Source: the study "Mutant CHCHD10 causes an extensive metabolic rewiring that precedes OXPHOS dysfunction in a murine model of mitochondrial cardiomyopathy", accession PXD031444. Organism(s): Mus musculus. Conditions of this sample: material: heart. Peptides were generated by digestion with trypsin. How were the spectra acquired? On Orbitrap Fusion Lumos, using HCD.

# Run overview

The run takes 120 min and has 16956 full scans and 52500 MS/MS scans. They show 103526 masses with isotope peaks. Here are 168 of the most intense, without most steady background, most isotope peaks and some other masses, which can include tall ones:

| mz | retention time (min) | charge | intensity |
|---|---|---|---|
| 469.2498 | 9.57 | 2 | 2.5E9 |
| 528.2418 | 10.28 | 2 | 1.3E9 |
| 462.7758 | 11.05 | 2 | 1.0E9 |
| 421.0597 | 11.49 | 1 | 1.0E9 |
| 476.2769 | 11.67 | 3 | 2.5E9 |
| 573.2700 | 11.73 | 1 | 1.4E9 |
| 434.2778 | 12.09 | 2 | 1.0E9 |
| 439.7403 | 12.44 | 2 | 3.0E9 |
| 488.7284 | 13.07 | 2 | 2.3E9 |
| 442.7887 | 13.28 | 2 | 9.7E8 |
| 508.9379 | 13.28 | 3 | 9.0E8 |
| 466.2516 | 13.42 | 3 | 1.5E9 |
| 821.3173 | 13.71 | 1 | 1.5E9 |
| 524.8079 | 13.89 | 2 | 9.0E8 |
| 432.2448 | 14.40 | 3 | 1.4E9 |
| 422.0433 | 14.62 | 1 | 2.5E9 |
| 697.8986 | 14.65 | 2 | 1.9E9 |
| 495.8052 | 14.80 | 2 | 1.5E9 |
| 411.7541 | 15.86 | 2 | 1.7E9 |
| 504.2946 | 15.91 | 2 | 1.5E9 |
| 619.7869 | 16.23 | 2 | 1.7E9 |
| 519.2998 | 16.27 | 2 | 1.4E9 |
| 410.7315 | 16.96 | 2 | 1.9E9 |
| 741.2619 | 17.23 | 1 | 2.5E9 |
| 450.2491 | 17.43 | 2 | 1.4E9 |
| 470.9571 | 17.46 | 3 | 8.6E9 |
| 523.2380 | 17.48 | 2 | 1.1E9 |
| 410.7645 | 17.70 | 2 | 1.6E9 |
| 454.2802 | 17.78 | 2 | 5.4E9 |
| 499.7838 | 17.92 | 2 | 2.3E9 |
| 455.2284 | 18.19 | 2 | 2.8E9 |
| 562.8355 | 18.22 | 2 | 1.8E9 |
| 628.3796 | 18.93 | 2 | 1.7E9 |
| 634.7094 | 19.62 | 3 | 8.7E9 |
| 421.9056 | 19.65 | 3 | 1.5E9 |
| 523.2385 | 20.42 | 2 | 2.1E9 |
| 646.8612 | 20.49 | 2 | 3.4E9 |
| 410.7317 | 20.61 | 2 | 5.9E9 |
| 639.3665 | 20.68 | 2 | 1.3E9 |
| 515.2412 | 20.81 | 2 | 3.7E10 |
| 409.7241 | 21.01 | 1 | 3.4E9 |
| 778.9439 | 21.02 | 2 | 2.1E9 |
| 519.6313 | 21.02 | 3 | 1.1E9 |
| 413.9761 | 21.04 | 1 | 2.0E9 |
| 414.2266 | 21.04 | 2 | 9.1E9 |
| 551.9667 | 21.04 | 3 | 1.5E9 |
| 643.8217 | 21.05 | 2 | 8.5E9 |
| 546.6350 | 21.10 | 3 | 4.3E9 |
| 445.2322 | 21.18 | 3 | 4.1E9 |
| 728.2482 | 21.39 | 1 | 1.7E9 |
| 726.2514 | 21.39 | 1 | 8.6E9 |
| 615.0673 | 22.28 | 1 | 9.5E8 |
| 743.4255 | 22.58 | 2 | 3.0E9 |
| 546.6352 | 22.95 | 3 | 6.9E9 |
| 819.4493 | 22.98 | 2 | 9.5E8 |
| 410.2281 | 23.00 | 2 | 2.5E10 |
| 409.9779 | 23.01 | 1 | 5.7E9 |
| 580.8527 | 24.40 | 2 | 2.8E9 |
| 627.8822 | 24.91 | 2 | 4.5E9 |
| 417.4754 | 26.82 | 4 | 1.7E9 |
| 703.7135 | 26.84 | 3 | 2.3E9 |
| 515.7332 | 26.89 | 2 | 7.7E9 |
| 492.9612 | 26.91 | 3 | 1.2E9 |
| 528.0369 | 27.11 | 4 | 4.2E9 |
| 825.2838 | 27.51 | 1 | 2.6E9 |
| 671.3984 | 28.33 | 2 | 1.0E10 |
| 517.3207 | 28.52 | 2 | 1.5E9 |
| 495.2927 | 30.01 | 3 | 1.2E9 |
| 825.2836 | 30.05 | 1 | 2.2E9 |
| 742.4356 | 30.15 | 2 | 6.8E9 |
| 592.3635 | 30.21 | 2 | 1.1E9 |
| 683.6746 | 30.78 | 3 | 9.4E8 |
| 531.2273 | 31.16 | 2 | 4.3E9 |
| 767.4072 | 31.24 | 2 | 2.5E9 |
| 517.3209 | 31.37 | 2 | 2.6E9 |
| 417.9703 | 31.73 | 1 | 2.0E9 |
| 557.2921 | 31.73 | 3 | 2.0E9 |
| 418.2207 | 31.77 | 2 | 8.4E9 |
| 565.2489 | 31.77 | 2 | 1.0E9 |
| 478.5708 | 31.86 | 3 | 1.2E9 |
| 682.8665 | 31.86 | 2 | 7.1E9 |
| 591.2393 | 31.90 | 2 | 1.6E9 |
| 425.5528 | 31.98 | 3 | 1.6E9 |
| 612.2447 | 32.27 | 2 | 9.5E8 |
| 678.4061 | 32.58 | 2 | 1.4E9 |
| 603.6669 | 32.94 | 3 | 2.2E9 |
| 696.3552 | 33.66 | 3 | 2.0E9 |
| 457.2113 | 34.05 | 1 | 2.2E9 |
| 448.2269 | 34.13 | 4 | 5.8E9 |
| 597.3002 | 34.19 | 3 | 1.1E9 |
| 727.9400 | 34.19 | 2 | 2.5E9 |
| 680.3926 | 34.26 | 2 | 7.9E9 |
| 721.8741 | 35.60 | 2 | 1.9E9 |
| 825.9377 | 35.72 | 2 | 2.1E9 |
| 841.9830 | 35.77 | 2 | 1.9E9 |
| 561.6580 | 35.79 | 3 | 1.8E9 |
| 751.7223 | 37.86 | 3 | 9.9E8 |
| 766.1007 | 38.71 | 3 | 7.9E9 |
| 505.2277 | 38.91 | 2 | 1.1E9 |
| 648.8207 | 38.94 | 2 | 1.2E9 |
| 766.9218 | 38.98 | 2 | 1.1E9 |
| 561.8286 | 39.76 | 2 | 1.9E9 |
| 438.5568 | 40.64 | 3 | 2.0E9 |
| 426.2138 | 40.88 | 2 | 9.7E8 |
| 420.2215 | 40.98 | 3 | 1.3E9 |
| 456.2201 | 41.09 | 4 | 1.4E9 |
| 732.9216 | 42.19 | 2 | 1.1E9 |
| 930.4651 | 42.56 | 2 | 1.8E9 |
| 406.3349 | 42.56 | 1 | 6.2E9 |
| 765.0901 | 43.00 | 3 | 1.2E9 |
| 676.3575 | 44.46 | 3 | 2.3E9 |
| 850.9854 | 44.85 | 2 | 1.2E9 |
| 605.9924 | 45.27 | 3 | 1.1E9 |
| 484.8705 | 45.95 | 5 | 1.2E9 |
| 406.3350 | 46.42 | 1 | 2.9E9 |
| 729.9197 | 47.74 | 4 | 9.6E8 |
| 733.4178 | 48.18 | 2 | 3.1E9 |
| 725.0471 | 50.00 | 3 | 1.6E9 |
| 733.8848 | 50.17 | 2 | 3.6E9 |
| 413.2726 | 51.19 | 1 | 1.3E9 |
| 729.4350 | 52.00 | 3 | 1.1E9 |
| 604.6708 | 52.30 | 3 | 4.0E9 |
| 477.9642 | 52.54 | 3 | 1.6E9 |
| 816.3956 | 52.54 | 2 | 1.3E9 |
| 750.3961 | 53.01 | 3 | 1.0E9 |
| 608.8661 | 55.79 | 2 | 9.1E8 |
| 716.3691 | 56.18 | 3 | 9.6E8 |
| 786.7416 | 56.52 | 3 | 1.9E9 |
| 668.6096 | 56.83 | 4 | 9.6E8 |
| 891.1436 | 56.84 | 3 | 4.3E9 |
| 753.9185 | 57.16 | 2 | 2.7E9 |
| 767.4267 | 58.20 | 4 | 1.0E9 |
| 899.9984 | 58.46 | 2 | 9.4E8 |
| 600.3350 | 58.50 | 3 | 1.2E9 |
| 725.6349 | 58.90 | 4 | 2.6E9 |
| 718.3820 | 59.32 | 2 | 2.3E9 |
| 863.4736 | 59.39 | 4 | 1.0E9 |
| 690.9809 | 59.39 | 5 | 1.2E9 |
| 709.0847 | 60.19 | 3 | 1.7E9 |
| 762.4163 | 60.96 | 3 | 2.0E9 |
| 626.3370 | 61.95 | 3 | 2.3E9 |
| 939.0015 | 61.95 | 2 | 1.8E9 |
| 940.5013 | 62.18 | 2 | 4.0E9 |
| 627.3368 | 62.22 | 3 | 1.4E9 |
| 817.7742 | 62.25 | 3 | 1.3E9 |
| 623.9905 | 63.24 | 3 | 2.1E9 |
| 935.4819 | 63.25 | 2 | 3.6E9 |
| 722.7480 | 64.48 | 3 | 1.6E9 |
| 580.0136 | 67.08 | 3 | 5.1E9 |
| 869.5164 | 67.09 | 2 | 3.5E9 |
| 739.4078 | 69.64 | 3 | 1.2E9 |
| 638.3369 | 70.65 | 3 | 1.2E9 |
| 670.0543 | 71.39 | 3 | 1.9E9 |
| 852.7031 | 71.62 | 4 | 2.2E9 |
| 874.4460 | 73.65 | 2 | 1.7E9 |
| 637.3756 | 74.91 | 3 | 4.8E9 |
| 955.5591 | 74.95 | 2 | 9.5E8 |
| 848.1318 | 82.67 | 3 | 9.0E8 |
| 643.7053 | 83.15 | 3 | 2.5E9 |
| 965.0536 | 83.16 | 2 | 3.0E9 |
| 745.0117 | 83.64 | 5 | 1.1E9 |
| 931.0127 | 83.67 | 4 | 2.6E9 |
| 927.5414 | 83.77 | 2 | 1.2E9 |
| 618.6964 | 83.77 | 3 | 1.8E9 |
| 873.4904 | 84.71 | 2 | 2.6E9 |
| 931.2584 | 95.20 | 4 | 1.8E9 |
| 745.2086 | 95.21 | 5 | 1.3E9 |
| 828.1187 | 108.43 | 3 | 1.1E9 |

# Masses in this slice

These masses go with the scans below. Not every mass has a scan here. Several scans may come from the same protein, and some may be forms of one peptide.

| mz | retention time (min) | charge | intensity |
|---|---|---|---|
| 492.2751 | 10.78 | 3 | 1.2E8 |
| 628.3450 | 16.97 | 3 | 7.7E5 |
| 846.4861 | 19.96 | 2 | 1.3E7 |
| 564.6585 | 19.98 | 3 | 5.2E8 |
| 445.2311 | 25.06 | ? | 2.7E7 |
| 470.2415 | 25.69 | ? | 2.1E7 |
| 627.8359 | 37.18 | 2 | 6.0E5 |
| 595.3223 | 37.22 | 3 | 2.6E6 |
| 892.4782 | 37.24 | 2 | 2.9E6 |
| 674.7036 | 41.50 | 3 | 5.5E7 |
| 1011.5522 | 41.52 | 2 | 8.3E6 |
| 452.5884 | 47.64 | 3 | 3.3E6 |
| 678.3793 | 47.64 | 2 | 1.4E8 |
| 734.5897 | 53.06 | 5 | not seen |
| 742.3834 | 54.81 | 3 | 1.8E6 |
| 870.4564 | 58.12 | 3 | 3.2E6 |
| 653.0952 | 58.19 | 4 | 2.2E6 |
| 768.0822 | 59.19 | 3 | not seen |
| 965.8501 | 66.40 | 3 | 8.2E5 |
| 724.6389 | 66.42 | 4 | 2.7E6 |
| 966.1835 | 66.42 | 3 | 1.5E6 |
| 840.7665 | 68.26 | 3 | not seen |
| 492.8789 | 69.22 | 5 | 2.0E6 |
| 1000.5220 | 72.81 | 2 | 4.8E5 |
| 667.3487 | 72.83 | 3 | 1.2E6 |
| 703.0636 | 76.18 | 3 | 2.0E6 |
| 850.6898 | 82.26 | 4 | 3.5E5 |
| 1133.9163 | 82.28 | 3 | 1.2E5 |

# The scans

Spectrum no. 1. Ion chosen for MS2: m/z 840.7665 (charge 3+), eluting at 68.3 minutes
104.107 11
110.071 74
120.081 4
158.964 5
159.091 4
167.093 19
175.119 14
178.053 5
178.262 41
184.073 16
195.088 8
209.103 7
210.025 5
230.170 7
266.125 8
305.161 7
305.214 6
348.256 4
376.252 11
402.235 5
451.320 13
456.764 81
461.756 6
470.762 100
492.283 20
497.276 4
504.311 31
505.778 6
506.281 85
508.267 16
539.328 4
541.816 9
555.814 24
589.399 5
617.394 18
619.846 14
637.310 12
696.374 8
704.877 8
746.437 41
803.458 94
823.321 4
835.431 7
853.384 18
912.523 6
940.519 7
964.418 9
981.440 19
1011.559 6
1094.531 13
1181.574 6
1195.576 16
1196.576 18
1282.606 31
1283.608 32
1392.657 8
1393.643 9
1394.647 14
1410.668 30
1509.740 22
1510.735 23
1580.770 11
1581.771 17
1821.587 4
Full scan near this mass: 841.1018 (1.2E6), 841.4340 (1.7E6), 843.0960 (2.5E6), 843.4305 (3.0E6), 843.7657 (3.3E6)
Sequences that fit: {"(+304.21)-AQLEGHAVQSTLQSEEWFR": "almost certain, 99%"}
Fragment ions: [(470.76, "b6 2+"), (803.46, "b5"), (506.28, "b7 2+"), (110.07, "imm. H"), (746.44, "b4"), (1283.61, "y10 M+1"), (504.31, "b2"), (1282.61, "y10"), (1410.67, "y11"), (555.81, "b8 2+"), (1510.74, "y12 M+1"), (1509.74, "y12"), (167.09, "internal-GH-CO"), (981.44, "y7"), (853.38, "y6"), (1196.58, "y9 M+1"), (617.39, "b3"), (1581.77, "y13 M+1"), (1195.58, "y9"), (508.27, "y3"), (619.85, "b9 2+"), (1394.65, "y11-NH3 M+1"), (175.12, "y1"), (1094.53, "y8"), (637.31, "y4"), (376.25, "b1"), (1580.77, "y13"), (1393.64, "y11-NH3"), (964.42, "y7-NH3"), (195.09, "internal-GH"), (266.13, "internal-GHA"), (704.88, "b11-H2O 2+"), (1392.66, "y11-H2O"), (209.10, "internal-HA"), (940.52, "b6"), (305.16, "y2-NH3"), (461.76, "b6-H2O 2+"), (912.52, "a6"), (305.21, "tag ion"), (1011.56, "b7"), (589.40, "a3"), (497.28, "b7-H2O 2+"), (120.08, "imm. F"), (348.26, "a1"), (159.09, "imm. W")]

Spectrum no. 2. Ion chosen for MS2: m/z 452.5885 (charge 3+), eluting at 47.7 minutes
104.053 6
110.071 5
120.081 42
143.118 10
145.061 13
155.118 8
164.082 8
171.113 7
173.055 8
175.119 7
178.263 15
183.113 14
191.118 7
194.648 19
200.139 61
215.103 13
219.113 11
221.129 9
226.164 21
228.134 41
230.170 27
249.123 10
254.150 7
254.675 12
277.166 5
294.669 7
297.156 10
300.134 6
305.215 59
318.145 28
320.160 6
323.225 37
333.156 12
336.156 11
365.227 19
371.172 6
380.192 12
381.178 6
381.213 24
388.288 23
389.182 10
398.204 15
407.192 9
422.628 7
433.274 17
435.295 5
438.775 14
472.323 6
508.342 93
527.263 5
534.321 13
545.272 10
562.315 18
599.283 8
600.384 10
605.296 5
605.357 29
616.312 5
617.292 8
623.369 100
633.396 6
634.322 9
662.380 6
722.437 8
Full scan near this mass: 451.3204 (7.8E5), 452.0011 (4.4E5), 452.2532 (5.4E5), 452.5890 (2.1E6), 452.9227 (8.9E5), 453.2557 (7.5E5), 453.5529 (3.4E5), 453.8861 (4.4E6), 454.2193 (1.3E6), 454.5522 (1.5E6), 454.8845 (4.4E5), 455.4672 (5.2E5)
Sequences that fit: {"NLSTFAVDGK(+304.21)": "almost certain, 99%"}
Fragment ions: [(623.37, "y3"), (508.34, "y2"), (200.14, "a2"), (305.22, "tag ion"), (120.08, "imm. F"), (228.13, "b2"), (605.36, "y3-H2O"), (318.15, "internal-STF-H2O"), (226.16, "y1 2+"), (398.20, "b4-H2O"), (145.06, "internal-DG-CO"), (215.10, "internal-VD"), (254.68, "y2 2+"), (219.11, "internal-FA"), (336.16, "internal-STF"), (143.12, "internal-AV-CO"), (545.27, "b5-H2O"), (297.16, "b3-H2O"), (249.12, "internal-TF"), (634.32, "b6"), (221.13, "internal-TF-CO"), (407.19, "internal-STFA"), (722.44, "y4"), (617.29, "b6-NH3"), (173.06, "internal-DG"), (191.12, "internal-FA-CO"), (171.11, "internal-AV"), (320.16, "internal-TFA"), (616.31, "b6-H2O")]

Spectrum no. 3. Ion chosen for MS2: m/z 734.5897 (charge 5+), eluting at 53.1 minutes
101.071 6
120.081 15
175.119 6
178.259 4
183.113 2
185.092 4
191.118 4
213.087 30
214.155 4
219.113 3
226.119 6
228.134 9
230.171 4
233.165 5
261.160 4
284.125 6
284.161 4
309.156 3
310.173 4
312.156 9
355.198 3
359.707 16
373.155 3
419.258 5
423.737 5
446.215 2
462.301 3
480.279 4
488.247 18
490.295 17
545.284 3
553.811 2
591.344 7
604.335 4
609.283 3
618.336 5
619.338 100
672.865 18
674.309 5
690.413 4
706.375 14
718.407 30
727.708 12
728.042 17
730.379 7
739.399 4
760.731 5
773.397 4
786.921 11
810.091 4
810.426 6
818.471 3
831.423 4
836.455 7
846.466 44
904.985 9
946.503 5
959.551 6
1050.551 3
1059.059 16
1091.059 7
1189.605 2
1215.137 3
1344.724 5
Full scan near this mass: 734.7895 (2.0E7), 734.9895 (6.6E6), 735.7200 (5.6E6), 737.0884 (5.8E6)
Sequences that fit: {"(+304.21)-GGAEVQIFAPDVPQM(+15.99)HVIDHTK(+304.21)GEPSER": "almost certain, 99%"}
Fragment ions: [(619.34, "b4"), (846.47, "b6"), (718.41, "b5"), (213.09, "internal-PD"), (488.25, "y4"), (672.87, "y9 2+"), (490.30, "b3"), (728.04, "y16 3+ M+1"), (1059.06, "y16-CH4SO 2+"), (120.08, "imm. F"), (727.71, "y16 3+"), (786.92, "y11 2+"), (312.16, "internal-PDV"), (228.13, "internal-VQ"), (904.99, "y13 2+"), (836.46, "y12 2+"), (1091.06, "y16 2+"), (730.38, "y10 2+"), (591.34, "a4"), (284.13, "internal-APD"), (175.12, "y1"), (101.07, "imm. Q"), (226.12, "internal-PQ"), (959.55, "b7"), (419.26, "b2"), (1344.72, "y9"), (760.73, "y17 3+"), (674.31, "y6"), (233.17, "internal-IF-CO"), (261.16, "internal-IF"), (185.09, "internal-PS"), (831.42, "y19 3+"), (604.34, "y8 2+"), (191.12, "internal-FA-CO"), (690.41, "a5"), (373.16, "internal-PQM(+15.99)"), (818.47, "a6"), (609.28, "internal-PQM(+15.99)HV"), (219.11, "internal-FA"), (462.30, "a3"), (553.81, "y7 2+")]

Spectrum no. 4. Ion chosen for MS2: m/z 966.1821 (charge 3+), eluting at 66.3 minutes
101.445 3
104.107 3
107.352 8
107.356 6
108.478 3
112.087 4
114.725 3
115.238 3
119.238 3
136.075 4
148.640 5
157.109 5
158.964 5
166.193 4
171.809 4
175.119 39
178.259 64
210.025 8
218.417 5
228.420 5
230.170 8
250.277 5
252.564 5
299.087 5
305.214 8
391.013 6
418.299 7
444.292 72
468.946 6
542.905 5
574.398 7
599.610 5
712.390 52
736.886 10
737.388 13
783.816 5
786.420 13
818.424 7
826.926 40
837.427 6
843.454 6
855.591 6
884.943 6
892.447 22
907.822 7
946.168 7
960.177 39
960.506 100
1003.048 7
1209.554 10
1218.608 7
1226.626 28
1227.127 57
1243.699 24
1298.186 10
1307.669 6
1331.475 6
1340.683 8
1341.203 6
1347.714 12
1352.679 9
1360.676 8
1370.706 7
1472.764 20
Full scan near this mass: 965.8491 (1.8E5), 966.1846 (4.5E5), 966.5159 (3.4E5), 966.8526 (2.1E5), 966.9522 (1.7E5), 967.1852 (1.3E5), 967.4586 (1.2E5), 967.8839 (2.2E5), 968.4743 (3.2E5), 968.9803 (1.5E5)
Sequences that fit: {"(+304.21)-IRPTVQEDGGDVIYRGFEDGIVR as its M+1 isotope": "highly likely, 90%"}
Fragment ions: [(960.51, "p-NH3 3+ M+1"), (444.29, "y4"), (1227.13, "b19 2+ M+1"), (712.39, "y12 2+"), (826.93, "y15 2+"), (960.18, "p-NH3 3+"), (175.12, "y1"), (1226.63, "b19 2+"), (1243.70, "b8"), (892.45, "y8"), (1472.76, "b11"), (786.42, "b12 2+"), (737.39, "b11 2+ M+1"), (736.89, "b11 2+"), (305.21, "tag ion"), (574.40, "b2"), (418.30, "b1"), (1307.67, "y11-NH3"), (157.11, "y1-H2O"), (136.08, "imm. Y"), (112.09, "imm. R-NH3")]

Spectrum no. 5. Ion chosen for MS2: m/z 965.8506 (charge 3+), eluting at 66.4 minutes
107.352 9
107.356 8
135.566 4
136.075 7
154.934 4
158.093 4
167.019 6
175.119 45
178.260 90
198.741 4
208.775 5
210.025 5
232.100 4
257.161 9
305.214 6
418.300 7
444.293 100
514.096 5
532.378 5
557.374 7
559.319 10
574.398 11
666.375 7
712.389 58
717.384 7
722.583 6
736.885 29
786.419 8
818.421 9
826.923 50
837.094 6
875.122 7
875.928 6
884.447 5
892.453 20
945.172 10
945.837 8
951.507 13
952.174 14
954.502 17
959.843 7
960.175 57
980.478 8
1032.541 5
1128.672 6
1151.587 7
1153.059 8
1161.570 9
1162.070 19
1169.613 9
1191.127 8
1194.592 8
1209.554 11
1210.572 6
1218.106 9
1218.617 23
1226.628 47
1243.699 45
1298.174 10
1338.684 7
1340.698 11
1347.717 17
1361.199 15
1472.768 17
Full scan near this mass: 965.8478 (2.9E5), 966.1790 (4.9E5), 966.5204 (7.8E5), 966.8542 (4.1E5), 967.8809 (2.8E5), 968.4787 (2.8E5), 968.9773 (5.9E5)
Sequences that fit: {"(+304.21)-IRPTVQEDGGDVIYRGFEDGIVR": "highly likely, 90%"}
Fragment ions: [(444.29, "y4"), (712.39, "y12 2+"), (960.18, "p-NH3 3+"), (826.92, "y15 2+"), (1226.63, "b19 2+"), (1243.70, "b8"), (175.12, "y1"), (736.89, "b11 2+"), (1218.62, "b19-NH3 2+ M+1"), (892.45, "y8"), (1162.07, "y21 2+ M+1"), (1472.77, "b11"), (1361.20, "b22 2+"), (574.40, "b2"), (1340.70, "b10-NH3"), (559.32, "y5"), (257.16, "y2-NH3"), (1218.11, "b19-NH3 2+"), (1161.57, "y21 2+"), (1194.59, "y10-NH3"), (786.42, "b12 2+"), (1153.06, "y21-NH3 2+"), (136.08, "imm. Y"), (418.30, "b1"), (557.37, "b2-NH3"), (959.84, "p-H2O 3+"), (305.21, "tag ion"), (875.93, "y16-NH3 2+"), (1128.67, "b7"), (884.45, "y16 2+"), (158.09, "y1-NH3")]

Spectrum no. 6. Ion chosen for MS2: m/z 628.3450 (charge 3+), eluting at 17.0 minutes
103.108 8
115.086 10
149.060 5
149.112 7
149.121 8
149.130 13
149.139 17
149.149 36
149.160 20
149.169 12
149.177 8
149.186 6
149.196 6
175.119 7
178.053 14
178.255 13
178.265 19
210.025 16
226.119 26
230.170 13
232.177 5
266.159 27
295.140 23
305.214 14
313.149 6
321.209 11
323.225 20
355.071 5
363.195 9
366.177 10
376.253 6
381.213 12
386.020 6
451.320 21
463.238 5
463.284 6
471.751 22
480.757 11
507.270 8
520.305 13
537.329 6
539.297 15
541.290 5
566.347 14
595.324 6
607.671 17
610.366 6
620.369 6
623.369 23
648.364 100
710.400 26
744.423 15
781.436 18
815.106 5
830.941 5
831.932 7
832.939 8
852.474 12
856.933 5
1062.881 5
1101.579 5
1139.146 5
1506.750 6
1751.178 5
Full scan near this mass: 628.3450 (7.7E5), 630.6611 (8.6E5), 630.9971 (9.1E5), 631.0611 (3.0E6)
Sequences that fit: {"(+304.21)-ASGQPQSAAASGDK(+304.21)": "almost certain, 99%"}
Fragment ions: [(648.36, "b4"), (710.40, "y4"), (295.14, "internal-PQS-H2O"), (623.37, "y3"), (451.32, "y1"), (781.44, "y5"), (305.21, "tag ion"), (566.35, "y2"), (520.31, "b3"), (852.47, "y6"), (463.28, "b2"), (620.37, "a4"), (313.15, "internal-PQS"), (376.25, "b1")]

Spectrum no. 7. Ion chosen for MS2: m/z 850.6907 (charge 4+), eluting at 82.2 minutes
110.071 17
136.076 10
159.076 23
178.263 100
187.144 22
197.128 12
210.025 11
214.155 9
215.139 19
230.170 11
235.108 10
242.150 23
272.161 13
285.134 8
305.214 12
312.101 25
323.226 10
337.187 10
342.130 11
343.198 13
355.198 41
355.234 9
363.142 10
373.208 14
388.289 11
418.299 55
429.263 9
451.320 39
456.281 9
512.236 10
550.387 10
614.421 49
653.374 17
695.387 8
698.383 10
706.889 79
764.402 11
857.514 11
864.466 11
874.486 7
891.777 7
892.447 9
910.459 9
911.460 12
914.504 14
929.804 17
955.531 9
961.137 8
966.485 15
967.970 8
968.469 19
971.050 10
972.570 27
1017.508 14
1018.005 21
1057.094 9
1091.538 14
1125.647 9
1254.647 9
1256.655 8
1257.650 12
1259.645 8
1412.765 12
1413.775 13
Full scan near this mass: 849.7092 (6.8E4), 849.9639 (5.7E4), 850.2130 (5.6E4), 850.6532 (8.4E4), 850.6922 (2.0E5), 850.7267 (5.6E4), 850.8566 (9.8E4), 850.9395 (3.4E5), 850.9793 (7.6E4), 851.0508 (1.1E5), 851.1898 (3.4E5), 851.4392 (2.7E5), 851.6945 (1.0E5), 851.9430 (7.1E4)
Sequences that fit: {"SALTIQLIQNHFVDEYDPTIEDSYRK(+304.21)": "highly likely, 90%"}
Fragment ions: [(706.89, "y9 2+"), (355.20, "b4-H2O"), (451.32, "y1"), (159.08, "b2"), (1018.01, "y14 2+ M+1"), (968.47, "y13 2+ M+1"), (110.07, "imm. H"), (373.21, "b4"), (1017.51, "y14 2+"), (343.20, "internal-TIQ"), (1413.78, "y9 M+1"), (272.16, "b3"), (1412.77, "y9"), (305.21, "tag ion"), (857.51, "y4"), (764.40, "y10 2+"), (698.38, "y9-NH3 2+"), (136.08, "imm. Y"), (355.23, "internal-IQL"), (910.46, "y12 2+"), (429.26, "y4 2+"), (456.28, "internal-LTIQ"), (967.97, "y13 2+"), (891.78, "y19 3+")]

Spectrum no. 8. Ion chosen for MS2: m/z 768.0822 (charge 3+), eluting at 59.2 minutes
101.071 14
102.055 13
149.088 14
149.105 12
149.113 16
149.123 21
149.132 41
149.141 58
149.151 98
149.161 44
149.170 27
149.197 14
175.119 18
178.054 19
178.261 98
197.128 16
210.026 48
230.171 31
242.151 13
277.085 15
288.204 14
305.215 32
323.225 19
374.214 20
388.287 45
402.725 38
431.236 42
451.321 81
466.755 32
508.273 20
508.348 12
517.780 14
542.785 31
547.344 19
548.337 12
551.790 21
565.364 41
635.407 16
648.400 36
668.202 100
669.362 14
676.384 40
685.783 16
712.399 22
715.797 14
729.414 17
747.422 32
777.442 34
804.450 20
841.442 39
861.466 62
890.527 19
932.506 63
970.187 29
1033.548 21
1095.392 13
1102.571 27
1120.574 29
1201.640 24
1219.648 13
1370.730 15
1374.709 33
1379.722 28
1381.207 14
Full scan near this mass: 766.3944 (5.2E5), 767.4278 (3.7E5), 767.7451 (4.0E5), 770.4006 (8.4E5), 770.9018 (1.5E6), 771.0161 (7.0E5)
Sequences that fit: {"(+304.21)-LEEAGGATSVQIEM(+15.99)NK(+304.21) as its M+1 isotope": "highly likely, 90%"}
Fragment ions: [(451.32, "y1"), (932.51, "b7"), (861.47, "b6"), (565.36, "y2"), (676.38, "b3"), (841.44, "y4"), (648.40, "y3-CH4SO"), (777.44, "y4-CH4SO"), (747.42, "b4"), (305.22, "tag ion"), (1120.57, "b9"), (1102.57, "b9-H2O"), (1201.64, "b10-H2O"), (712.40, "y3"), (1033.55, "b8"), (804.45, "b5"), (890.53, "y5-CH4SO"), (547.34, "b2"), (729.41, "b4-H2O"), (101.07, "imm. Q"), (1219.65, "b10"), (102.06, "imm. E"), (548.34, "y2-NH3")]

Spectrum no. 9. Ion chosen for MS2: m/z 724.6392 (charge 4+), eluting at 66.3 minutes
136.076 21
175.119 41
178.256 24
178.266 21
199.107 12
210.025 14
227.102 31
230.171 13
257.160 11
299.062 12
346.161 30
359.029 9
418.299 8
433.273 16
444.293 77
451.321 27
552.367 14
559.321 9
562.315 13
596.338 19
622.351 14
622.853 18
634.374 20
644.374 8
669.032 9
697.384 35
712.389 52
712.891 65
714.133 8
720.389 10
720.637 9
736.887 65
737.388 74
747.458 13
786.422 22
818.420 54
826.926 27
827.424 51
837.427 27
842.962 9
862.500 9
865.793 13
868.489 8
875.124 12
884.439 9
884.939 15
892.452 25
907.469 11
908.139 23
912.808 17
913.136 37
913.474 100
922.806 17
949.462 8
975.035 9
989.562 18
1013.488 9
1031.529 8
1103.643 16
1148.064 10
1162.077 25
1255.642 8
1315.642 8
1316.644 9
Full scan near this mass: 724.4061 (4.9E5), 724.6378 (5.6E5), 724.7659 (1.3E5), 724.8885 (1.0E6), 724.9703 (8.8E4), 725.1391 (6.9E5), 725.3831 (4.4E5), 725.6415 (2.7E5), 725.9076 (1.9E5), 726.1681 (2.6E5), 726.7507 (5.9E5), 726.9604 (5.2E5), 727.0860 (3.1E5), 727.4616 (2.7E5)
Same neutral mass as scan 5, at another charge and at about the same time. Recurring here: that scan's b12 2+, y1, y4, y5, y8, y12 2+, y15 2+ and y16 2+.
Sequences that fit: {"(+304.21)-IRPTVQEDGGDVIYRGFEDGIVR": "highly likely, 90%"}
Fragment ions: [(444.29, "y4"), (737.39, "b11 2+ M+1"), (736.89, "b11 2+"), (712.89, "y12 2+ M+1"), (712.39, "y12 2+"), (827.42, "y15 2+ M+1"), (175.12, "y1"), (826.93, "y15 2+"), (892.45, "y8"), (786.42, "b12 2+"), (136.08, "imm. Y"), (622.85, "b8 2+ M+1"), (884.94, "y16 2+ M+1"), (622.35, "b8 2+"), (257.16, "y2-NH3"), (884.44, "y16 2+"), (559.32, "y5"), (842.96, "b13 2+"), (418.30, "b1"), (1031.53, "y9-NH3")]

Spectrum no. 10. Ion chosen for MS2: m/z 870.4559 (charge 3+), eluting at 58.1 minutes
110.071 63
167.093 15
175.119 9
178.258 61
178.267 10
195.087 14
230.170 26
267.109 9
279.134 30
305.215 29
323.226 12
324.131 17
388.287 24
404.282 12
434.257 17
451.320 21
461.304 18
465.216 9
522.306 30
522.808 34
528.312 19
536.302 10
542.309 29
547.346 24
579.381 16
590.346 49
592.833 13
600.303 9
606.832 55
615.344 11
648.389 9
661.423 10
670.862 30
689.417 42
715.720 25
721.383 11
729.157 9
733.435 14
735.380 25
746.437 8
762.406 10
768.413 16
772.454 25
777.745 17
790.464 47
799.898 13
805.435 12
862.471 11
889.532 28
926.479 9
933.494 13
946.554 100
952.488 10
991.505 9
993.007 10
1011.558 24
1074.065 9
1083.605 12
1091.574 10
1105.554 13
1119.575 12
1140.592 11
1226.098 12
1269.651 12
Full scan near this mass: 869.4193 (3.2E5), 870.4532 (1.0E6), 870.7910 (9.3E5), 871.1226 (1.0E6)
Sequences that fit: {"(+304.21)-GVEVTVGHEQEEGGK(+304.21)WPY": "almost certain, 99%"}
Fragment ions: [(946.55, "b7"), (110.07, "imm. H"), (606.83, "b9 2+"), (590.35, "b3"), (790.46, "b5"), (689.42, "b4"), (670.86, "b10 2+"), (279.13, "y2"), (305.22, "tag ion"), (542.31, "b8 2+"), (889.53, "b6"), (772.45, "b5-H2O"), (735.38, "b11 2+"), (1011.56, "y6"), (461.30, "b2"), (324.13, "internal-GHE"), (167.09, "internal-GH-CO"), (733.44, "internal-GGK(+304.21)W"), (195.09, "internal-GH"), (799.90, "b12 2+"), (1269.65, "y8"), (1083.61, "b8"), (1140.59, "y7"), (661.42, "a4"), (465.22, "y3"), (267.11, "internal-HE")]

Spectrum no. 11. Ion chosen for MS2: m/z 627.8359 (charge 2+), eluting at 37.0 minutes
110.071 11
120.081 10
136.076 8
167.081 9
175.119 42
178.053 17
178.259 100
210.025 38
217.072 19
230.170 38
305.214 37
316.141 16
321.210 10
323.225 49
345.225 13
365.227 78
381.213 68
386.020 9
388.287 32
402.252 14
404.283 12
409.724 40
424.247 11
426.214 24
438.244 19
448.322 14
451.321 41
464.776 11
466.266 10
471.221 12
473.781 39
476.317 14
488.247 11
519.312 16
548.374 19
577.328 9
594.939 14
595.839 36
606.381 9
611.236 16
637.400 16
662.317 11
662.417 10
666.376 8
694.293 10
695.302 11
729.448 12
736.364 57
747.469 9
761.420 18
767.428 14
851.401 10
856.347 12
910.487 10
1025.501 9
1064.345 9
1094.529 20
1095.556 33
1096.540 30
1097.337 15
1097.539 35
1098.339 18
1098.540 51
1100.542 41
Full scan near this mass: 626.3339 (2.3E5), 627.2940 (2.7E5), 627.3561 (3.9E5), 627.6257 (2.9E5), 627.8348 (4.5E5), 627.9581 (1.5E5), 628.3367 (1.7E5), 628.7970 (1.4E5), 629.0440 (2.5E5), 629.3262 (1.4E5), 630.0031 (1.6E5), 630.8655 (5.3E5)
Sequences that fit: {"(+304.21)-VDFTPSER": "highly likely, 90%"}
Fragment ions: [(736.36, "y6"), (175.12, "y1"), (305.21, "tag ion"), (519.31, "b2"), (767.43, "b4"), (404.28, "b1"), (471.22, "y4-NH3"), (488.25, "y4"), (120.08, "imm. F"), (851.40, "y7"), (666.38, "b3")]

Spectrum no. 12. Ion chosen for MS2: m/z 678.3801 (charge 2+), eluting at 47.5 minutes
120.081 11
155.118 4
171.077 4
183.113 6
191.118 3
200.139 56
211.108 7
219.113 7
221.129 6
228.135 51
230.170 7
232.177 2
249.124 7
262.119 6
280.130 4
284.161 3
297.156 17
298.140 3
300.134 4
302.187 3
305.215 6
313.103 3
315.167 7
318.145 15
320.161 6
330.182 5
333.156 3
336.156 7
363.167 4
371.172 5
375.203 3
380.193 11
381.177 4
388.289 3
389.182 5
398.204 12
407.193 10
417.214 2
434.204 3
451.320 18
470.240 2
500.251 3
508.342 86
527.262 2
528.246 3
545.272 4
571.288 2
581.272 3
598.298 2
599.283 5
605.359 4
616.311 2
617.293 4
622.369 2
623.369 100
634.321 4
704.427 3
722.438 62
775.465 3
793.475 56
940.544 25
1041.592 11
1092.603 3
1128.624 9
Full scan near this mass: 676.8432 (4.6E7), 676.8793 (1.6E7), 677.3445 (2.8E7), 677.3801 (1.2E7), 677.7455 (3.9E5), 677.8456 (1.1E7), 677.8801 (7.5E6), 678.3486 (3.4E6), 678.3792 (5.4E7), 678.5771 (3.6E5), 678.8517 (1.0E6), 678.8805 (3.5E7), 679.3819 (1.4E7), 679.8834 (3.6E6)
Same neutral mass as scan 2, at another charge and at about the same time. Recurring here: scan 2's b2, b6, y2, y3 and y4.
Sequences that fit: {"NLSTFAVDGK(+304.21)": "almost certain, 99%"}
Fragment ions: [(623.37, "y3"), (508.34, "y2"), (722.44, "y4"), (793.48, "y5"), (200.14, "a2"), (228.14, "b2"), (940.54, "y6"), (451.32, "y1"), (297.16, "b3-H2O"), (318.15, "internal-STF-H2O"), (398.20, "b4-H2O"), (1041.59, "y7"), (120.08, "imm. F"), (407.19, "internal-STFA"), (1128.62, "y8"), (336.16, "internal-STF"), (315.17, "b3"), (249.12, "internal-TF"), (211.11, "b2-NH3"), (219.11, "internal-FA"), (320.16, "internal-TFA"), (305.22, "tag ion"), (221.13, "internal-TF-CO"), (634.32, "b6"), (545.27, "b5-H2O"), (605.36, "y3-H2O"), (617.29, "b6-NH3"), (298.14, "b3-NH3"), (704.43, "y4-H2O"), (191.12, "internal-FA-CO"), (775.47, "y5-H2O"), (616.31, "b6-H2O")]

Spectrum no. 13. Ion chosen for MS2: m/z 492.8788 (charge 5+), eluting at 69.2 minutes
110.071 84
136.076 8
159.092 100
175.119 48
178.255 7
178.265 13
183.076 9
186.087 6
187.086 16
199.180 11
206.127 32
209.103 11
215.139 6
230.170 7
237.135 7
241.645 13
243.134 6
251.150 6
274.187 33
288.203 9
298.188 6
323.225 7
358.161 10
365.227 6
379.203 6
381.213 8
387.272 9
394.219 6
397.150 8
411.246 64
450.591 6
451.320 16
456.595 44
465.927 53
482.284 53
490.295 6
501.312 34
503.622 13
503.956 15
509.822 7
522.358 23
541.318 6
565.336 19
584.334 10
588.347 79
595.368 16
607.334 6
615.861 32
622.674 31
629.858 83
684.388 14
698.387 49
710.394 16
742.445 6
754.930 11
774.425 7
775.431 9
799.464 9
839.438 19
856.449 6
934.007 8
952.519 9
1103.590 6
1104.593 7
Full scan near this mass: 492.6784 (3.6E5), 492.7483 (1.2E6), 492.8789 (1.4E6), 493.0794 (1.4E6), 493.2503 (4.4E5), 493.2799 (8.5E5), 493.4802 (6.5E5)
Sequences that fit: {"(+304.21)-GQLRLEQEHLLEDIAHVR": "almost certain, 99%"}
Fragment ions: [(110.07, "imm. H"), (629.86, "b8 2+"), (411.25, "y3"), (482.28, "y4"), (465.93, "b9 3+"), (698.39, "b9 2+"), (175.12, "y1"), (501.31, "b6 2+"), (274.19, "y2"), (206.13, "y3 2+"), (622.67, "b13 3+"), (839.44, "y7"), (565.34, "b7 2+"), (595.37, "y5"), (710.39, "y6"), (503.96, "b10 3+ M+1"), (503.62, "b10 3+"), (241.65, "y4 2+"), (754.93, "b10 2+"), (209.10, "internal-AH"), (358.16, "internal-LED"), (584.33, "b12 3+"), (952.52, "y8"), (237.14, "internal-HV"), (490.30, "b2"), (394.22, "y3-NH3"), (243.13, "internal-LE"), (215.14, "internal-LE-CO"), (251.15, "internal-HL"), (541.32, "b11 3+"), (298.19, "y5 2+")]

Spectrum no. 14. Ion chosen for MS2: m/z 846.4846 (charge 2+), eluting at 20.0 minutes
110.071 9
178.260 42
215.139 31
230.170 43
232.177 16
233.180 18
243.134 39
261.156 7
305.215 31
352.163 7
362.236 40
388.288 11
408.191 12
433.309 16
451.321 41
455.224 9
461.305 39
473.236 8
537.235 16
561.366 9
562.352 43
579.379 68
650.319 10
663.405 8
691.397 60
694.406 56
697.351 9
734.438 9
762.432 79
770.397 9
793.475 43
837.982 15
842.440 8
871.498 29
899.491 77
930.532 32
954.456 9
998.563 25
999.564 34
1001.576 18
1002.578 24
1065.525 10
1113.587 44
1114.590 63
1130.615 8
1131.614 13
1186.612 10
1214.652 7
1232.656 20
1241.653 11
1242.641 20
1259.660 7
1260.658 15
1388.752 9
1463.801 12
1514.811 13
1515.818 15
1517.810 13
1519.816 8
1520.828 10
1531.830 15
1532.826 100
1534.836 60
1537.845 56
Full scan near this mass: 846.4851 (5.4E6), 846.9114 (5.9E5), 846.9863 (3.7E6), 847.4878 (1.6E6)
Sequences that fit: {"(+304.21)-GVTEAHVDQK(+304.21)": "almost certain, 99%"}
Fragment ions: [(762.43, "b5"), (899.49, "b6"), (579.38, "y2"), (691.40, "b4"), (694.41, "y3"), (1113.59, "b8"), (562.35, "b3"), (793.48, "y4"), (451.32, "y1"), (362.24, "b1"), (461.31, "b2"), (930.53, "y5"), (305.22, "tag ion"), (871.50, "a6"), (998.56, "b7"), (1001.58, "y6"), (433.31, "a2"), (1241.65, "b9"), (110.07, "imm. H"), (561.37, "y2-H2O"), (734.44, "a5"), (1130.62, "y7"), (663.41, "a4"), (352.16, "internal-HVD")]

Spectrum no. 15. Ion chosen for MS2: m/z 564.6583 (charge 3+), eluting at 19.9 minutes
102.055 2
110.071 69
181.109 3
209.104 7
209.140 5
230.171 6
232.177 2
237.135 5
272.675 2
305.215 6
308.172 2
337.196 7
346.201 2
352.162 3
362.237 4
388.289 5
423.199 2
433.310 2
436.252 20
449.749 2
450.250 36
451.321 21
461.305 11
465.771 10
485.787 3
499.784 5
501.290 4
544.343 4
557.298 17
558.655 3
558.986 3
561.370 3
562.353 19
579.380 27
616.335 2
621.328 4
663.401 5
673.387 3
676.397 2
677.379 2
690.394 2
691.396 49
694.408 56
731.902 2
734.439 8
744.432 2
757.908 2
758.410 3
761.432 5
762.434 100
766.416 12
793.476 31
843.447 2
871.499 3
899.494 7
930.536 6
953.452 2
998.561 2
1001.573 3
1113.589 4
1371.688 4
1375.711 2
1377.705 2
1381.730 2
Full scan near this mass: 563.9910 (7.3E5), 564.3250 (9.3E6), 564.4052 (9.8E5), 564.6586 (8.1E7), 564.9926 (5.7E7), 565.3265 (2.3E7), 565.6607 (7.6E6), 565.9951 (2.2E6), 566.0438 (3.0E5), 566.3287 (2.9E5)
Same neutral mass as scan 14, at another charge and at about the same time. The peaks in common include that scan's b7, b8, y1, y2, y3, y4, y5 and y6.
Sequences that fit: {"(+304.21)-GVTEAHVDQK(+304.21)": "almost certain, 99%"}
Fragment ions: [(762.43, "b5"), (110.07, "imm. H"), (694.41, "y3"), (691.40, "b4"), (450.25, "b6 2+"), (793.48, "y4"), (579.38, "y2"), (451.32, "y1"), (562.35, "b3"), (557.30, "b8 2+"), (461.31, "b2"), (465.77, "y5 2+"), (734.44, "a5"), (209.10, "internal-AH"), (899.49, "b6"), (305.22, "tag ion"), (930.54, "y5"), (499.78, "b7 2+"), (209.14, "internal-HV-CO"), (663.40, "a4"), (237.14, "internal-HV"), (501.29, "y6 2+"), (544.34, "b3-H2O"), (362.24, "b1"), (1113.59, "b8"), (621.33, "b9 2+"), (871.50, "a6"), (181.11, "internal-AH-CO"), (561.37, "y2-H2O"), (558.99, "p-NH3 3+"), (673.39, "b4-H2O"), (352.16, "internal-HVD"), (1001.57, "y6"), (558.66, "p-H2O 3+"), (433.31, "a2"), (308.17, "internal-AHV"), (676.40, "y3-H2O"), (423.20, "internal-AHVD"), (616.34, "y8 2+"), (102.06, "imm. E"), (677.38, "y3-NH3"), (998.56, "b7")]

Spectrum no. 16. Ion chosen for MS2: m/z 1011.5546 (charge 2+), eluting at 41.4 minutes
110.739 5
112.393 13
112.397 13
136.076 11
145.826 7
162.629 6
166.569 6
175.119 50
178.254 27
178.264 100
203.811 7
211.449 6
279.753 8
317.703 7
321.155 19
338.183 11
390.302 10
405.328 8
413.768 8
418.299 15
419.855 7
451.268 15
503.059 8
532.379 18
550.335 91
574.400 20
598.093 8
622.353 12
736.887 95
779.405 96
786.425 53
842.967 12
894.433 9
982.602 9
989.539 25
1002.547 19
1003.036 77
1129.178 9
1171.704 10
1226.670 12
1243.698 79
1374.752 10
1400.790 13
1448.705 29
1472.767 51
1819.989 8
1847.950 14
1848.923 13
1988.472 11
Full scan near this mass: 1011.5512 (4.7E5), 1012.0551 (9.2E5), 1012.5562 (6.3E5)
Compared with scan 9, the neutral mass is about 873.43 Da lighter. The peaks in common include scan 9's b1, b8 2+, b11 2+, b12 2+, b13 2+ and y1.
Sequences that fit: {"(+304.21)-IRPTVQEDGGDVIYR": "almost certain, 99%"}
Fragment ions: [(779.41, "y7"), (736.89, "b11 2+"), (550.34, "y4"), (1243.70, "b8"), (1003.04, "p-NH3 2+"), (786.43, "b12 2+"), (1472.77, "b11"), (175.12, "y1"), (1448.71, "y13"), (574.40, "b2"), (1002.55, "p-H2O 2+"), (321.16, "y2-NH3"), (418.30, "b1"), (451.27, "y3"), (622.35, "b8 2+"), (1226.67, "b8-NH3"), (842.97, "b13 2+"), (338.18, "y2"), (136.08, "imm. Y"), (390.30, "a1"), (894.43, "y8"), (982.60, "b6-NH3")]

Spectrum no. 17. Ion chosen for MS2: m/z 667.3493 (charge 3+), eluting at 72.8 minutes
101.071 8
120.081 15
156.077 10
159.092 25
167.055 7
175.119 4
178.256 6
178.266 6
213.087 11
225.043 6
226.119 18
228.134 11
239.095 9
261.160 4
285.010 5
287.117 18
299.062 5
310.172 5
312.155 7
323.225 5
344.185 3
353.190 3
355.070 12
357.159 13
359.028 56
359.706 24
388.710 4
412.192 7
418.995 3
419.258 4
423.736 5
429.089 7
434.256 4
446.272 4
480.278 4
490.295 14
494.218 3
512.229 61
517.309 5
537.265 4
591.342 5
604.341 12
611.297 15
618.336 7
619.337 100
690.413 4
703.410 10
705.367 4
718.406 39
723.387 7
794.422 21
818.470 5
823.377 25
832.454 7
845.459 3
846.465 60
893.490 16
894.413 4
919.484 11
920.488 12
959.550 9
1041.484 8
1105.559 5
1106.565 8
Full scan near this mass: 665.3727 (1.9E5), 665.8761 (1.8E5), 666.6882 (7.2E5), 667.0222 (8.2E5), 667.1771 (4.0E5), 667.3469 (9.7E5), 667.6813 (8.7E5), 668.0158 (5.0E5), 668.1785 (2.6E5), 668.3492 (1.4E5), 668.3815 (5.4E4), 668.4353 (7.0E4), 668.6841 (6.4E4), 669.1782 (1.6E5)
Compared with scan 3, the neutral mass is about 1668.89 Da lighter. Recurring here: scan 3's b2, b3, b4, b5, b6 and b7.
Sequences that fit: {"(+304.21)-GGAEVQIFAPDVPQMH": "almost certain, 99%"}
Fragment ions: [(619.34, "b4"), (512.23, "y4"), (846.47, "b6"), (718.41, "b5"), (823.38, "y7"), (287.12, "y2"), (226.12, "internal-PQ"), (611.30, "y5"), (120.08, "imm. F"), (490.30, "b3"), (357.16, "internal-PQM"), (228.13, "internal-VQ"), (213.09, "internal-PD"), (156.08, "y1"), (959.55, "b7"), (101.07, "imm. Q"), (1041.48, "y9"), (412.19, "y7 2+"), (312.16, "internal-PDV"), (818.47, "a6"), (591.34, "a4"), (894.41, "y8"), (419.26, "b2"), (261.16, "internal-IF"), (690.41, "a5"), (537.27, "internal-PDVPQ"), (494.22, "y4-H2O")]

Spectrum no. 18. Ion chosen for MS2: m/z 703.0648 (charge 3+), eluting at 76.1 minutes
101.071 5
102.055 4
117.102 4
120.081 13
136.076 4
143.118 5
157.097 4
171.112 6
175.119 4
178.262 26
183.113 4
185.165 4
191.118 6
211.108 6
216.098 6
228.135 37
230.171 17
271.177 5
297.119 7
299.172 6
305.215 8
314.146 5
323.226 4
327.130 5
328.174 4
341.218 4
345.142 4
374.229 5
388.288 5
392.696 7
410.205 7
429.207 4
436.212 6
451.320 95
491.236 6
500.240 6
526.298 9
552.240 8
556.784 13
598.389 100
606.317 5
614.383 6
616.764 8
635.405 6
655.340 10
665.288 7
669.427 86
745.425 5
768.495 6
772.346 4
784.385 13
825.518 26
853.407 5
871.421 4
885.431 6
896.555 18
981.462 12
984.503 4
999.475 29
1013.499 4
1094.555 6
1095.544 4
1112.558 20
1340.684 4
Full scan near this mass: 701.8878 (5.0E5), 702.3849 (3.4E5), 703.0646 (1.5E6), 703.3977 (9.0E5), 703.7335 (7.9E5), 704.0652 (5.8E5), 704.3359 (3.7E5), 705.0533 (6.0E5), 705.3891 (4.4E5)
Sequences that fit: {"VQGGALEESQLVAGVAFK(+304.21)": "almost certain, 99%"}
Fragment ions: [(598.39, "y2"), (451.32, "y1"), (669.43, "y3"), (228.14, "b2"), (999.48, "b10"), (825.52, "y5"), (1112.56, "b11"), (896.56, "y6"), (120.08, "imm. F"), (784.39, "b8"), (981.46, "b10-H2O"), (655.34, "b7"), (526.30, "b6"), (305.22, "tag ion"), (216.10, "internal-SQ"), (768.50, "y4"), (211.11, "b2-NH3"), (171.11, "internal-VA"), (299.17, "internal-GGAL"), (1094.56, "b11-H2O"), (853.41, "b9-H2O"), (101.07, "imm. Q"), (314.15, "internal-QGGA"), (143.12, "internal-VA-CO"), (327.13, "internal-ESQ-H2O"), (871.42, "b9"), (157.10, "internal-GV"), (102.06, "imm. E"), (345.14, "internal-ESQ"), (341.22, "internal-QLV")]

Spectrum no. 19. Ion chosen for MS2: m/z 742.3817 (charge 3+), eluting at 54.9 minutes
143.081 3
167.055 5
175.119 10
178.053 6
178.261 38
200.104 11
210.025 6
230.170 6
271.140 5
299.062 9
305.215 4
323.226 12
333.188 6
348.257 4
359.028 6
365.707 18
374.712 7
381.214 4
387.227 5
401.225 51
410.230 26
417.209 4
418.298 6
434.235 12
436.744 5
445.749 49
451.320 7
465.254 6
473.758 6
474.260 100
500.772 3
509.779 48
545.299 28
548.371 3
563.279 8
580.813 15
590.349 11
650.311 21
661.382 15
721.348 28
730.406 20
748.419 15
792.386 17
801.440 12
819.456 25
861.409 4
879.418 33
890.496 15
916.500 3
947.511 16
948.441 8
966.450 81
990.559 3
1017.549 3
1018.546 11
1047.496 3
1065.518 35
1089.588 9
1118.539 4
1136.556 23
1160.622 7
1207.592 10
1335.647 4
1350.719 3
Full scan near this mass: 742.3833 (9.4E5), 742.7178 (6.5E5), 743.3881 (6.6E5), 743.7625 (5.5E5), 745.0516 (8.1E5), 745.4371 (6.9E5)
Sequences that fit: {"(+304.21)-LGDASAAGAAAVSSAASETGTR": "almost certain, 99%"}
Fragment ions: [(966.45, "y10"), (1065.52, "y11"), (879.42, "y9"), (721.35, "y7"), (819.46, "b6"), (1136.56, "y12"), (650.31, "y6"), (730.41, "b5-H2O"), (792.39, "y8"), (947.51, "b8"), (890.50, "b7"), (748.42, "b5"), (661.38, "b4"), (434.24, "y4"), (801.44, "b6-H2O"), (590.35, "b3"), (1018.55, "b9"), (200.10, "internal-AAG"), (1207.59, "y13"), (175.12, "y1"), (1089.59, "b10"), (948.44, "y10-H2O"), (563.28, "y5"), (1160.62, "b11"), (418.30, "b1"), (333.19, "y3"), (271.14, "internal-AAGA"), (1118.54, "y12-H2O"), (1335.65, "y15"), (305.22, "tag ion"), (417.21, "y4-NH3"), (861.41, "y9-H2O"), (990.56, "a9"), (143.08, "internal-AA")]

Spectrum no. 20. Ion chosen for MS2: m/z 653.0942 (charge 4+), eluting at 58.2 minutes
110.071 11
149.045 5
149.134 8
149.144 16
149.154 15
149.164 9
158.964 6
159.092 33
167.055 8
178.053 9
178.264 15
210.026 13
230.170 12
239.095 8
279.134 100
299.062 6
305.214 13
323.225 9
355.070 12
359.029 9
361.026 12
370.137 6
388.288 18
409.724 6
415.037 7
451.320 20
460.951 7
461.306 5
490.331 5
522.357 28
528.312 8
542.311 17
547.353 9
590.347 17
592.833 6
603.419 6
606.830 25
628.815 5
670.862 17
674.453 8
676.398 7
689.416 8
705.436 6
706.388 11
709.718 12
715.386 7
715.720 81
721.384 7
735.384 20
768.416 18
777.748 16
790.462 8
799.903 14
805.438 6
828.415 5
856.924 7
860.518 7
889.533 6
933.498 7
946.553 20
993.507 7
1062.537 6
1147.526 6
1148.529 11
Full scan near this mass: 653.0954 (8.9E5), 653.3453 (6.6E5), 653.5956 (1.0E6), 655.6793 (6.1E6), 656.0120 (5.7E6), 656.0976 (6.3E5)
The same neutral mass as scan 10, at another charge and at about the same time. Recurring here: scan 10's b6, b7, b8 2+, b9 2+, b10 2+, b11 2+, b12 2+ and y2.
Sequences that fit: {"(+304.21)-GVEVTVGHEQEEGGK(+304.21)WPY": "almost certain, 99%"}
Fragment ions: [(279.13, "y2"), (715.72, "b15 3+"), (159.09, "imm. W"), (606.83, "b9 2+"), (735.38, "b11 2+"), (946.55, "b7"), (670.86, "b10 2+"), (590.35, "b3"), (542.31, "b8 2+"), (777.75, "b16 3+"), (799.90, "b12 2+"), (305.21, "tag ion"), (110.07, "imm. H"), (547.35, "internal-GGK(+304.21)"), (790.46, "b5"), (689.42, "b4"), (676.40, "internal-EGGK(+304.21)"), (856.92, "b14 2+"), (889.53, "b6"), (490.33, "internal-GK(+304.21)"), (828.42, "b13 2+"), (461.31, "b2")]

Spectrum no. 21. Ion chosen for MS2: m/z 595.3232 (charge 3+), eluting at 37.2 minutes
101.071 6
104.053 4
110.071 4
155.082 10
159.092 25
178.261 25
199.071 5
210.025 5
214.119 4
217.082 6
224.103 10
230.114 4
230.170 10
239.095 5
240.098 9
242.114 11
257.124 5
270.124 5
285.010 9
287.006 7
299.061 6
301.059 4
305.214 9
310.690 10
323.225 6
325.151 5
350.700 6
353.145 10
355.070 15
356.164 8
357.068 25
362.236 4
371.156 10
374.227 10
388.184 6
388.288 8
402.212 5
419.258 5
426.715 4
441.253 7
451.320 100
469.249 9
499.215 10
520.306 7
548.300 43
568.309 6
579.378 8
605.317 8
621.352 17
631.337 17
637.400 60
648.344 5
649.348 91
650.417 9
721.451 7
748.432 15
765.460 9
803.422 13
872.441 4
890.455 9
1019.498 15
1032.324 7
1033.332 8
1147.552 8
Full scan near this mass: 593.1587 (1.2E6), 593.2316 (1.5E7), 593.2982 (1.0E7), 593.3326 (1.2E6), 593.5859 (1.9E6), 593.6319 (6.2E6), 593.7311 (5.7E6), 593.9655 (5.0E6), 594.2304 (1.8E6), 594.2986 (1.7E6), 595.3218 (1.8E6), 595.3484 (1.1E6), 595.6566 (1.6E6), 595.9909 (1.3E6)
Sequences that fit: {"(+304.21)-GGETPGSEQWK(+304.21)": "almost certain, 99%"}
Fragment ions: [(451.32, "y1"), (649.35, "b4"), (637.40, "y2"), (548.30, "b3"), (159.09, "imm. W"), (621.35, "a4"), (631.34, "b4-H2O"), (748.43, "y3-NH3"), (1019.50, "b8"), (803.42, "b6"), (242.11, "internal-PGS"), (499.22, "internal-PGSEQ"), (371.16, "internal-PGSE"), (224.10, "internal-PGS-H2O"), (310.69, "y2-NH3 2+"), (155.08, "internal-PG"), (305.21, "tag ion"), (765.46, "y3"), (890.46, "b7"), (1147.55, "b9"), (520.31, "a3"), (101.07, "imm. Q"), (568.31, "y7 2+"), (217.08, "internal-SE"), (419.26, "b2"), (199.07, "internal-SE-H2O"), (872.44, "b7-H2O"), (362.24, "b1")]

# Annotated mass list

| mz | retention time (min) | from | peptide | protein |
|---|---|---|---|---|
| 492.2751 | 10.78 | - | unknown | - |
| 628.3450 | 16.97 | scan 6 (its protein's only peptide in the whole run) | (+304.21)-ASGQPQSAAASGDK(+304.21) | Arfgap1 (rests on one peptide) |
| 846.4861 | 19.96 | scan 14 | (+304.21)-GVTEAHVDQK(+304.21) | Gatd3 |
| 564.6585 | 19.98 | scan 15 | (+304.21)-GVTEAHVDQK(+304.21) | Gatd3 |
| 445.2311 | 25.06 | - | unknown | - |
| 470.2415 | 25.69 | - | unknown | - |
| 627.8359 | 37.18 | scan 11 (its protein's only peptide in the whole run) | (+304.21)-VDFTPSER | Vps18 (rests on one peptide) |
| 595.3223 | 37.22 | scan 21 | (+304.21)-GGETPGSEQWK(+304.21) | Spag9 |
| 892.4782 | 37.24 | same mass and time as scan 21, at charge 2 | (+304.21)-GGETPGSEQWK(+304.21) | Spag9 |
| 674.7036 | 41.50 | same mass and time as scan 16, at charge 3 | (+304.21)-IRPTVQEDGGDVIYR | Nfu1 |
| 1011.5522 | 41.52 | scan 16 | (+304.21)-IRPTVQEDGGDVIYR | Nfu1 |
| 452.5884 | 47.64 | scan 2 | NLSTFAVDGK(+304.21) | Gatd3 |
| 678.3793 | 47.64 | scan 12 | NLSTFAVDGK(+304.21) | Gatd3 |
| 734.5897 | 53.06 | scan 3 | (+304.21)-GGAEVQIFAPDVPQM(+15.99)HVIDHTK(+304.21)GEPSER | Gatd3 |
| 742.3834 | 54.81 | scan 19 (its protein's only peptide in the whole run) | (+304.21)-LGDASAAGAAAVSSAASETGTR | Safb (rests on one peptide) |
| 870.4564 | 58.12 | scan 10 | (+304.21)-GVEVTVGHEQEEGGK(+304.21)WPY | Gatd3 |
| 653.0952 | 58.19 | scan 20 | (+304.21)-GVEVTVGHEQEEGGK(+304.21)WPY | Gatd3 |
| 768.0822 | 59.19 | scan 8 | (+304.21)-LEEAGGATSVQIEM(+15.99)NK(+304.21) as its M+1 isotope | Myh6 (or a close relative) |
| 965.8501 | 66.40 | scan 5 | (+304.21)-IRPTVQEDGGDVIYRGFEDGIVR | Nfu1 |
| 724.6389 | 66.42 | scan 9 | (+304.21)-IRPTVQEDGGDVIYRGFEDGIVR | Nfu1 |
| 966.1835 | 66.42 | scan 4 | (+304.21)-IRPTVQEDGGDVIYRGFEDGIVR as its M+1 isotope | Nfu1 |
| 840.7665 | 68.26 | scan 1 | (+304.21)-AQLEGHAVQSTLQSEEWFR | Nefh |
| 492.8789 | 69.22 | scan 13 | (+304.21)-GQLRLEQEHLLEDIAHVR | Nefh |
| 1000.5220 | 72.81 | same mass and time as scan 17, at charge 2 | (+304.21)-GGAEVQIFAPDVPQMH | Gatd3 |
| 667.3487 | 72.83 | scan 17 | (+304.21)-GGAEVQIFAPDVPQMH | Gatd3 |
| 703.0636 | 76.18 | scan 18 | VQGGALEESQLVAGVAFK(+304.21) | Cct7 |
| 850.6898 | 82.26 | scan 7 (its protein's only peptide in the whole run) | SALTIQLIQNHFVDEYDPTIEDSYRK(+304.21) | Kras (or a close relative) (rests on one peptide) |
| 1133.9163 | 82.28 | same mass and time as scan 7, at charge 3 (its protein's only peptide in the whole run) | SALTIQLIQNHFVDEYDPTIEDSYRK(+304.21) | Kras (or a close relative) (rests on one peptide) |

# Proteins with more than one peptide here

- Scans 1 and 13: 2 peptides of Neurofilament heavy polypeptide (Nefh, P19246). These scans cover residues 163-180 and 274-292 of its 1090 residues.
- Scans 2, 3, 10, 12, 14, 15, 17 and 20: 5 peptides of Glutamine amidotransferase-like class 1 domain-containing protein 3, mitochondrial (Gatd3, Q9D172). These scans cover residues 71-98, 140-149, 187-204 and 222-231 of its 266 residues.
- Scans 4, 5, 9 and 16: 2 peptides of NFU1 iron-sulfur cluster scaffold homolog, mitochondrial (Nfu1, Q9QZ23). These scans cover residues 181-203 of its 255 residues.